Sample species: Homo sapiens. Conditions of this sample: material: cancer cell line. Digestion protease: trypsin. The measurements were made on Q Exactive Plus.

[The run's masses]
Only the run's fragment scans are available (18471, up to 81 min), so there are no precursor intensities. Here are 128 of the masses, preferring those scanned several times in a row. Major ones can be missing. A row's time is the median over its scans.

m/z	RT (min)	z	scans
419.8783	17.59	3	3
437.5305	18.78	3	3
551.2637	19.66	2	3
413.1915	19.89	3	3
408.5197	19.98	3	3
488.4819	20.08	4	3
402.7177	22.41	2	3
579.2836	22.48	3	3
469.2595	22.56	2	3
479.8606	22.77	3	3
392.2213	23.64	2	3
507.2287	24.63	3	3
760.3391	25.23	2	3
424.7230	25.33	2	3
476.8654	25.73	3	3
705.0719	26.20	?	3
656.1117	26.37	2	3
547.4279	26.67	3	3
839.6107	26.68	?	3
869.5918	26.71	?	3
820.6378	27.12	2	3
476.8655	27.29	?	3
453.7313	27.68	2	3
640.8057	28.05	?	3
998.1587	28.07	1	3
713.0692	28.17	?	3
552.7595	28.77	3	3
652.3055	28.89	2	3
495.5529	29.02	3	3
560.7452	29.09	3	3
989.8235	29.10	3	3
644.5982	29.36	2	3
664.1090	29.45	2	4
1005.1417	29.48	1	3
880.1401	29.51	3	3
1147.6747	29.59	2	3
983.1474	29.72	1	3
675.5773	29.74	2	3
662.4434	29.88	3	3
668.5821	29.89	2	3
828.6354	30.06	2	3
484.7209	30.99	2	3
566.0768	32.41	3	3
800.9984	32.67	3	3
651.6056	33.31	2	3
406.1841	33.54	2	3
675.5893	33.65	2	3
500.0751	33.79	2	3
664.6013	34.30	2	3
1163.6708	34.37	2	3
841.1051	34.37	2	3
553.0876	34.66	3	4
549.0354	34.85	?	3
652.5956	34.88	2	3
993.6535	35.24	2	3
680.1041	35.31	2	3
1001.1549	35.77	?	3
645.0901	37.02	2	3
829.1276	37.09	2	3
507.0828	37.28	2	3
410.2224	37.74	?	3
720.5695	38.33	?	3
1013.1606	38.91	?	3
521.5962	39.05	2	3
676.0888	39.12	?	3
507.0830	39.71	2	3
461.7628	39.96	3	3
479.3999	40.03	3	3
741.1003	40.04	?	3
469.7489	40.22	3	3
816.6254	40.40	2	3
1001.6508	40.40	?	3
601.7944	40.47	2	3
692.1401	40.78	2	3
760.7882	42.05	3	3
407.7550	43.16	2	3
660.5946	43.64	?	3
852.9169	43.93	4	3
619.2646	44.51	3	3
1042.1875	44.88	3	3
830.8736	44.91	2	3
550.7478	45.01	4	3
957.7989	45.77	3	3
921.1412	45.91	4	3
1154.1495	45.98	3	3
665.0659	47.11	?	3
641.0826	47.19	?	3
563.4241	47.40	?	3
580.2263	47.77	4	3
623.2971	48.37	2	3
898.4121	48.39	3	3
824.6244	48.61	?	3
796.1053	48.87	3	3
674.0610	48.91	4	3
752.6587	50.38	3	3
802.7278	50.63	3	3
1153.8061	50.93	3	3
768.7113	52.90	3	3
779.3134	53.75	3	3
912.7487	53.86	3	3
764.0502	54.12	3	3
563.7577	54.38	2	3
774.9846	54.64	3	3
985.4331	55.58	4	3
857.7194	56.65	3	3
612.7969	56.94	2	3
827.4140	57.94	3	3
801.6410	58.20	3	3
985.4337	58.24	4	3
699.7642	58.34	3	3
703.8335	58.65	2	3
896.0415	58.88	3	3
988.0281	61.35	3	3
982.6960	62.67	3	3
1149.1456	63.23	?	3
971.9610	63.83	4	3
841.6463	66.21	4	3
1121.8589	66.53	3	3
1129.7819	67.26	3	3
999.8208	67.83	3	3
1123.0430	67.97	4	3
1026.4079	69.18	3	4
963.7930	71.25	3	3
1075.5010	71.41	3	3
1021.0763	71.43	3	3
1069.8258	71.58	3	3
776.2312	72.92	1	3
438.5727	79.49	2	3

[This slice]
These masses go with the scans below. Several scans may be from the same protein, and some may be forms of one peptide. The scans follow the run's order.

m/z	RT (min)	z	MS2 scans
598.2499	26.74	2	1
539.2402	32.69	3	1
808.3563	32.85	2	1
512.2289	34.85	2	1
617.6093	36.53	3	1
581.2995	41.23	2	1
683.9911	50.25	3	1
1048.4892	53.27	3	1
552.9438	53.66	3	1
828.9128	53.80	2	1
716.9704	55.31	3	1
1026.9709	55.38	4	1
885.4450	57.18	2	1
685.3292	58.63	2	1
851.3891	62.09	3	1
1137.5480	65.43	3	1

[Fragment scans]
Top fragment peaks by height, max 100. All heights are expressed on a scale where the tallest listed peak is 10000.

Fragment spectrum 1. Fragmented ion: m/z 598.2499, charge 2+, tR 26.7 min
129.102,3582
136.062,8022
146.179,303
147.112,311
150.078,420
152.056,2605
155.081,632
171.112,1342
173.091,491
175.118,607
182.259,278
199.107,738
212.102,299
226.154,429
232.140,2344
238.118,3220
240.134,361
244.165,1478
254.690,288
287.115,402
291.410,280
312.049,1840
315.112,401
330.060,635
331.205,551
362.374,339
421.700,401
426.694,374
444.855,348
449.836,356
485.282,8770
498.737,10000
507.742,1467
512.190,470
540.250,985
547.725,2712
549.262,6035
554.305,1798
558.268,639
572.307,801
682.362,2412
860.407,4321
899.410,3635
Assigned peaks: 155.081 (internal-PG) | 171.112 (a2) | 175.118 (y1) | 199.107 (b2) | 232.140 (y2) | 238.118 (b3-H2O) | 315.112 (internal-PGC[Carbamidomethyl]) | 331.205 (y3) | 421.700 (y8-H3PO4++) | 485.282 (y5) | 498.737 (y10-H3PO4++) | 547.725 (y10++) | 549.262 (p-H3PO4++) | 554.305 (y6-H3PO4) | 682.362 (y7-H3PO4) | 899.410 (y9-H3PO4)
Candidate: TPGC[Carbamidomethyl]QS[Phospho]PGVGR
How sure: 99%
From: Axin-2 (AXIN2, Q9Y2T1)

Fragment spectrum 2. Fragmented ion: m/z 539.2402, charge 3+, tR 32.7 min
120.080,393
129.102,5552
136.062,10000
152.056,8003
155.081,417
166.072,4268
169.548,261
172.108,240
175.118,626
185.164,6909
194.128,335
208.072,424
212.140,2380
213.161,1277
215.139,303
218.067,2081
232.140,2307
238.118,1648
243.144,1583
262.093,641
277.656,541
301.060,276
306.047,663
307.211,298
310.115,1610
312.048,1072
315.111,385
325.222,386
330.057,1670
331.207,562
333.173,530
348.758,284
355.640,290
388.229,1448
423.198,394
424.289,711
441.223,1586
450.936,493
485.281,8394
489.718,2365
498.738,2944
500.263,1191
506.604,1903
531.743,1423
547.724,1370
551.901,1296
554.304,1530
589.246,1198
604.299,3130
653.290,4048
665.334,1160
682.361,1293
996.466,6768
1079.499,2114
Relative to scan 1, the neutral mass is about 420.21 Da heavier. The peaks in common include that scan's y1, y2, y3, y5 and y10++.
Assigned peaks: 155.081 (internal-PG) | 175.118 (y1) | 185.164 (a2) | 213.161 (b2) | 232.140 (y2) | 243.144 (y5++) | 277.656 (y6-H3PO4++) | 310.115 (internal-KT[Phospho]) | 315.111 (internal-PGC[Carbamidomethyl]) | 331.207 (y3) | 388.229 (y4) | 423.198 (internal-LKT[Phospho]) | 424.289 (b4-H3PO4) | 485.281 (y5) | 498.738 (y10-H3PO4++) | 547.724 (y10++) | 554.304 (y6-H3PO4) | 589.246 (y11-H3PO4++) | 653.290 (y12-H3PO4++) | 682.361 (y7-H3PO4) | 996.466 (y10-H3PO4)
Candidate: VLKT[Phospho]PGC[Carbamidomethyl]QS[Phospho]PGVGR
How sure: 99%
From: Axin-2 (AXIN2, Q9Y2T1)

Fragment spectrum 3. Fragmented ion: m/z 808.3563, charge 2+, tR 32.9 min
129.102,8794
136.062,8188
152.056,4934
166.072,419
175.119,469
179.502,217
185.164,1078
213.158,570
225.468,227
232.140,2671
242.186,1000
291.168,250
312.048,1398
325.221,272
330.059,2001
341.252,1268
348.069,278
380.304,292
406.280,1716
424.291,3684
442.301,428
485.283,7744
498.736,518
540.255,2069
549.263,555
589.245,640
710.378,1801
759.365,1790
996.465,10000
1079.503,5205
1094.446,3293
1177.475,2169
Same neutral mass as scan 2, at another charge and at about the same time. Shared peaks include that scan's b2, y1, y2 and y5.
Assigned peaks: 175.119 (y1) | 185.164 (a2) | 213.158 (b2) | 232.140 (y2) | 242.186 (internal-LK) | 341.252 (b3) | 424.291 (b4-H3PO4) | 485.283 (y5) | 498.736 (y10-H3PO4++) | 589.245 (y11-H3PO4++) | 759.365 (p-H3PO4++) | 996.465 (y10-H3PO4) | 1094.446 (y10) | 1177.475 (y11-H3PO4)
Candidate: VLKT[Phospho]PGC[Carbamidomethyl]QS[Phospho]PGVGR
How sure: 90%
From: Axin-2 (AXIN2, Q9Y2T1)

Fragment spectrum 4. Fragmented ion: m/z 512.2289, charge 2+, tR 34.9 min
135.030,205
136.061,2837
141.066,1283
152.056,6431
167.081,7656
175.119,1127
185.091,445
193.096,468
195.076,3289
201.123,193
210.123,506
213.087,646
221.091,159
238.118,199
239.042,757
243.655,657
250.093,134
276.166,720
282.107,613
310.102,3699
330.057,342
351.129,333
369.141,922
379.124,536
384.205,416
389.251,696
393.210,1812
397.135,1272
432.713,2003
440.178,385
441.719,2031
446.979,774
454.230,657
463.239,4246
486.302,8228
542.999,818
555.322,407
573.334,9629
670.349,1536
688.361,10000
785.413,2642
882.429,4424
Assigned peaks: 141.066 (b2-H3PO4) | 167.081 (internal-SP-H2O) | 175.119 (y1) | 185.091 (internal-SP) | 213.087 (internal-PD) | 238.118 (b3-H3PO4) | 239.042 (b2) | 243.655 (y4++) | 276.166 (y2) | 384.205 (y7-H2O++) | 389.251 (y3) | 393.210 (y7++) | 440.178 (b5-H3PO4) | 463.239 (p-H3PO4++) | 486.302 (y4) | 555.322 (y5-H2O) | 573.334 (y5) | 670.349 (y6-H2O) | 688.361 (y6) | 785.413 (y7)
Candidate: AS[Phospho]PDSPLTR
How sure: 99%
From: Axin-2 (AXIN2, Q9Y2T1)

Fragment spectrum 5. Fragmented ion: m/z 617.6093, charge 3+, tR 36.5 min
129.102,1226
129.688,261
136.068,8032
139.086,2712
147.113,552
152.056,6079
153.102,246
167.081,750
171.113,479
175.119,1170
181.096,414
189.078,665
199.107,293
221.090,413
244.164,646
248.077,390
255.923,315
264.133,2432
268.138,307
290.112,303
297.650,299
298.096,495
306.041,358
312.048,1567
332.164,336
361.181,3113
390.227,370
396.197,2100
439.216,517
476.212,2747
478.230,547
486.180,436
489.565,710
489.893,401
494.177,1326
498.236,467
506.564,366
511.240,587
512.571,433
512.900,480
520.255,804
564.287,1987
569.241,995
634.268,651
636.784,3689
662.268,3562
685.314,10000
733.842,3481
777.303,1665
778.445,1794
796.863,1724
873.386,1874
Assigned peaks: 129.102 (y1-H2O) | 147.113 (y1) | 298.096 (b2) | 486.180 (b4) | 569.241 (y5) | 733.842 (y13++) | 777.303 (b6) | 778.445 (y8-H3PO4)
Candidate: HC[Carbamidomethyl]STYQPTPPLS[Phospho]PASK
How sure: 55%
Also possible: HC[Carbamidomethyl]STYQPTPPLSPAS[Phospho]K 30%
From: Sentrin-specific protease 6 (SENP6, Q9GZR1)

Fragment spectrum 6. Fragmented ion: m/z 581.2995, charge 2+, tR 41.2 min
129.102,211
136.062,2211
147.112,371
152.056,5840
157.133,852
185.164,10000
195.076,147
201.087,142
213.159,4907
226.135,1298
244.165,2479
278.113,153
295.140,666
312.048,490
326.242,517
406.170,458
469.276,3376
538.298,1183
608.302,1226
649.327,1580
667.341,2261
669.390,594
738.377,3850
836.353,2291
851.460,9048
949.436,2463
Assigned peaks: 129.102 (y1-H2O) | 147.112 (y1) | 185.164 (a2) | 201.087 (internal-AE) | 213.159 (b2) | 244.165 (y2) | 326.242 (b3) | 469.276 (y4) | 538.298 (y5-H3PO4) | 667.341 (y6-H3PO4) | 738.377 (y7-H3PO4) | 836.353 (y7) | 851.460 (y8-H3PO4) | 949.436 (y8)
Candidate: LVLAES[Phospho]PQPK
How sure: 99%
From: Protein FAM193A (FAM193A, P78312)

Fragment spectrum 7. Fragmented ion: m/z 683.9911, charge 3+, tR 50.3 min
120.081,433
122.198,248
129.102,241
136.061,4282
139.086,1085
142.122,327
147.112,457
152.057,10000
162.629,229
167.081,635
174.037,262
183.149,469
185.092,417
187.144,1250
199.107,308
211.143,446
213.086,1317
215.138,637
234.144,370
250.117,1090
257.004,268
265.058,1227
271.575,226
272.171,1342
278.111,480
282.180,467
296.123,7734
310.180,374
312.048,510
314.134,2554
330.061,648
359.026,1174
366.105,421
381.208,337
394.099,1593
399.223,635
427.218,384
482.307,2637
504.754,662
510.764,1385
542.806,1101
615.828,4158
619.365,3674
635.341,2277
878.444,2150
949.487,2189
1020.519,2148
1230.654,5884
Assigned peaks: 167.081 (b2-H3PO4) | 183.149 (internal-LP-CO) | 185.092 (internal-PD-CO) | 187.144 (internal-TL-CO) | 211.143 (internal-LP) | 213.086 (internal-PD) | 215.138 (internal-TL) | 265.058 (b2) | 272.171 (y2) | 282.180 (internal-PLA) | 296.123 (b3-H3PO4) | 314.134 (internal-PDT) | 366.105 (a3) | 394.099 (b3) | 427.218 (internal-PDTL) | 482.307 (y4) | 510.764 (y10++) | 615.828 (y12++) | 619.365 (y5) | 878.444 (y8) | 949.487 (y9) | 1020.519 (y10) | 1230.654 (y12)
Candidate: S[Phospho]PEPDTLPLAAGSDHPLPR
How sure: 95%
From: F-box/LRR-repeat protein 19 (FBXL19, Q6PCT2)

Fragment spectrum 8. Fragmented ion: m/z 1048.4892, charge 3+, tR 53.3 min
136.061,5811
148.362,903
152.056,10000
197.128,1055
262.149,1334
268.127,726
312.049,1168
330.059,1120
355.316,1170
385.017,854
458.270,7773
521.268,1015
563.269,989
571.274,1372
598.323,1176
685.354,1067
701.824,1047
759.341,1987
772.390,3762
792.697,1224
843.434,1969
Assigned peaks: 197.128 (internal-PV) | 262.149 (y2) | 268.127 (b3-H2O) | 458.270 (y4) | 571.274 (internal-PVTASD) | 598.323 (y6-H3PO4) | 685.354 (y7-H3PO4) | 759.341 (b8) | 772.390 (y8-H3PO4) | 843.434 (y9-H3PO4)
Candidate: TSPVTASDPAGPSYAAATLQASSAASSAS[Phospho]PVSR
How sure: 50%
Also possible: TSPVTASDPAGPSYAAATLQASSAASS[Phospho]ASPVSR 10%
From: DNA repair protein XRCC1 (XRCC1, P18887), if the peptide is right

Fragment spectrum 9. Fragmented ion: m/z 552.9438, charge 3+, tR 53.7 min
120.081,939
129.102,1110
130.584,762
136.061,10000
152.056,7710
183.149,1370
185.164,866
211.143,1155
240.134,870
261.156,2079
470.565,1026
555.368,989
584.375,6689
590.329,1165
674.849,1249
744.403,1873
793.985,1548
Assigned peaks: 129.102 (y1-H2O) | 183.149 (a2) | 211.143 (b2) | 240.134 (internal-PAA) | 261.156 (y3) | 584.375 (y6) | 590.329 (b7-H3PO4) | 674.849 (y15-H3PO4++) | 744.403 (y7)
Candidate: LPPAAAS[Phospho]PGAC[Carbamidomethyl]PLLGGK
How sure: 90%
From: Axin-2 (AXIN2, Q9Y2T1)

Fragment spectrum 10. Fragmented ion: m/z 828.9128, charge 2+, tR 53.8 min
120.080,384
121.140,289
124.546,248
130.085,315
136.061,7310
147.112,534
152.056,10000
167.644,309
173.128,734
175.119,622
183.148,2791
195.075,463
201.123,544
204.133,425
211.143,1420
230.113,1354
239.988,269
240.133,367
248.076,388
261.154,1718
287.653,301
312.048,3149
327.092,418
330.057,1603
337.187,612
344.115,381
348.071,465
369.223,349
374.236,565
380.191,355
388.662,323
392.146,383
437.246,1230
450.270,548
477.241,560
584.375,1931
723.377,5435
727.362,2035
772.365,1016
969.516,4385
Same neutral mass as scan 9, in a different charge state and at about the same time. Shared peaks include that scan's b2, y3 and y6.
Assigned peaks: 130.085 (y1-NH3) | 147.112 (y1) | 183.148 (a2) | 204.133 (y2) | 211.143 (b2) | 240.133 (internal-PAA) | 261.154 (y3) | 337.187 (internal-PPAA) | 374.236 (y4) | 450.270 (b5) | 584.375 (y6) | 723.377 (y16-H3PO4++) | 772.365 (y16++) | 969.516 (y10)
Candidate: LPPAAAS[Phospho]PGAC[Carbamidomethyl]PLLGGK
How sure: 99%
From: Axin-2 (AXIN2, Q9Y2T1)

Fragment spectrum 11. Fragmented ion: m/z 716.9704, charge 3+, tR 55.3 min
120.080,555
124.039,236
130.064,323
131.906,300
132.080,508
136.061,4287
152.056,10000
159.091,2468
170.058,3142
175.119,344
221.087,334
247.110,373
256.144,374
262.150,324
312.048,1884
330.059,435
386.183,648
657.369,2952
Assigned peaks: 120.080 (immonium F) | 159.091 (immonium W) | 175.119 (y1) | 256.144 (a2) | 262.150 (y2) | 657.369 (y6)
Candidate: WPFSGKTS[Phospho]PPC[Carbamidomethyl]S[Phospho]PANLSR
How sure: 35%
Also possible: WPFS[Phospho]GKTSPPC[Carbamidomethyl]S[Phospho]PANLSR 5%; WPFSGKT[Phospho]SPPC[Carbamidomethyl]S[Phospho]PANLSR 5%; WPFS[Phospho]GKTS[Phospho]PPC[Carbamidomethyl]SPANLSR 5%
From: Choline-phosphate cytidylyltransferase A (PCYT1A, P49585), if the peptide is right

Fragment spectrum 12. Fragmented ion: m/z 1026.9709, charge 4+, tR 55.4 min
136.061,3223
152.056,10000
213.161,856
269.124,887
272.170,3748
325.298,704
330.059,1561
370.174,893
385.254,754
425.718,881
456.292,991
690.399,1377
Assigned peaks: no ion series assigned
Candidate: unknown

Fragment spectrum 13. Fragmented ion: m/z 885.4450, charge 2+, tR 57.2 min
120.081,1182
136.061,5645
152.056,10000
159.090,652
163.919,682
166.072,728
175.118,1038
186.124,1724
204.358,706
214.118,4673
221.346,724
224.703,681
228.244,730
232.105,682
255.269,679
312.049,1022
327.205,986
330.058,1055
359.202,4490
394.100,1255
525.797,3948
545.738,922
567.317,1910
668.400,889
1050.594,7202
Assigned peaks: 175.118 (y1) | 186.124 (a2) | 214.118 (b2) | 327.205 (b3) | 359.202 (y3) | 394.100 (internal-PDT[Phospho]) | 525.797 (y10++) | 567.317 (y11-H3PO4++) | 668.400 (y6) | 1050.594 (y10)
Candidate: NVIPDT[Phospho]PPSTPLVPSR
How sure: 90%
From: A-kinase anchor protein 11 (AKAP11, Q9UKA4)

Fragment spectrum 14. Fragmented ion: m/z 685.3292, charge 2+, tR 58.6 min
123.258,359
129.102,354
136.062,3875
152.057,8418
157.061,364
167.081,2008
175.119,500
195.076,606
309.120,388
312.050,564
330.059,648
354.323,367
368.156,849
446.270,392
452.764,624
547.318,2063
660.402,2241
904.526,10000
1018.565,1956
Assigned peaks: 157.061 (b2-H3PO4) | 175.119 (y1) | 368.156 (b4-H3PO4) | 446.270 (y4) | 452.764 (y8++) | 547.318 (y5) | 660.402 (y6) | 904.526 (y8) | 1018.565 (y9)
Candidate: SS[Phospho]PNPFITGLTR
How sure: 80%
Also possible: S[Phospho]SPNPFITGLTR 20%
From: Synaptojanin-1 (SYNJ1, O43426)

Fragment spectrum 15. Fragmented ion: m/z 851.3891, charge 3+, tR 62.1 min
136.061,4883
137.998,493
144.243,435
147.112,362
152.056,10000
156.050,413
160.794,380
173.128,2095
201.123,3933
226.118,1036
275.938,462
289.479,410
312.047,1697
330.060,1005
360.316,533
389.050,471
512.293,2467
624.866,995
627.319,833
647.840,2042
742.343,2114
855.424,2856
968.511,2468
Assigned peaks: 173.128 (a2) | 201.123 (b2) | 226.118 (internal-PQ) | 512.293 (y4) | 627.319 (y5) | 647.840 (y11++) | 742.343 (y6) | 855.424 (y7) | 968.511 (y8)
Candidate: SLLPS[Phospho]GSYEEDPQTILDDHLSR
How sure: 40%
Also possible: SLLPSGS[Phospho]YEEDPQTILDDHLSR 30%; SLLPSGSY[Phospho]EEDPQTILDDHLSR 20%
From: Axin-2 (AXIN2, Q9Y2T1)

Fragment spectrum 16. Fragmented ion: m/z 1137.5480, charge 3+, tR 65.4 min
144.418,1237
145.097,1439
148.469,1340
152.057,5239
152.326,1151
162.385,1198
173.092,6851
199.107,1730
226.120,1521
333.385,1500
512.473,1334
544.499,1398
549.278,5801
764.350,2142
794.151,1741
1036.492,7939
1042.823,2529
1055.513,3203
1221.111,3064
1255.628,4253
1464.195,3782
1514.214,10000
Assigned peaks: 145.097 (a2) | 173.092 (b2) | 199.107 (internal-PT) | 226.120 (internal-PGA) | 549.278 (y5) | 764.350 (y14++) | 1036.492 (y10) | 1055.513 (y20++) | 1464.195 (y29++)
Candidate: TALPTSGSSAGELELLAGEVPARS[Phospho]PGAFDMSGVR
How sure: 60%
From: Epsin-1 (EPN1, Q9Y6I3), if the peptide is right

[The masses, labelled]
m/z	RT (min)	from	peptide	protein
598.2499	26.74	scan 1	TPGC[Carbamidomethyl]QS[Phospho]PGVGR	AXIN2
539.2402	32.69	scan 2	VLKT[Phospho]PGC[Carbamidomethyl]QS[Phospho]PGVGR	AXIN2
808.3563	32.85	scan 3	VLKT[Phospho]PGC[Carbamidomethyl]QS[Phospho]PGVGR	AXIN2
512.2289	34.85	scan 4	AS[Phospho]PDSPLTR	AXIN2
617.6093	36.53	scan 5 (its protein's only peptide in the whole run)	HC[Carbamidomethyl]STYQPTPPLS[Phospho]PASK (site uncertain)	SENP6 (rests on one peptide)
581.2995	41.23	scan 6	LVLAES[Phospho]PQPK	FAM193A
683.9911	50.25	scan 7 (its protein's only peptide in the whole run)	S[Phospho]PEPDTLPLAAGSDHPLPR	FBXL19 (rests on one peptide)
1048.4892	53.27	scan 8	TSPVTASDPAGPSYAAATLQASSAASSAS[Phospho]PVSR (only a guess)	XRCC1, if the peptide is right
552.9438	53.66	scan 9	LPPAAAS[Phospho]PGAC[Carbamidomethyl]PLLGGK	AXIN2
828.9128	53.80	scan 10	LPPAAAS[Phospho]PGAC[Carbamidomethyl]PLLGGK	AXIN2
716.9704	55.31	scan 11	WPFSGKTS[Phospho]PPC[Carbamidomethyl]S[Phospho]PANLSR (only a guess)	PCYT1A, if the peptide is right
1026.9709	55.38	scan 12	unknown	-
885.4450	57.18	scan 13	NVIPDT[Phospho]PPSTPLVPSR	AKAP11
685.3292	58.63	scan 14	SS[Phospho]PNPFITGLTR (site uncertain)	SYNJ1
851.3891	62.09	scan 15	SLLPS[Phospho]GSYEEDPQTILDDHLSR (site uncertain)	AXIN2
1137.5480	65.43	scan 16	TALPTSGSSAGELELLAGEVPARS[Phospho]PGAFDMSGVR (uncertain)	EPN1, if the peptide is right

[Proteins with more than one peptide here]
- Scans 1, 2, 3, 4, 9, 10 and 15: 5 peptides of Axin-2 (AXIN2, Q9Y2T1). These scans cover residues 69-77, 424-459 and 487-503 of its 843 residues.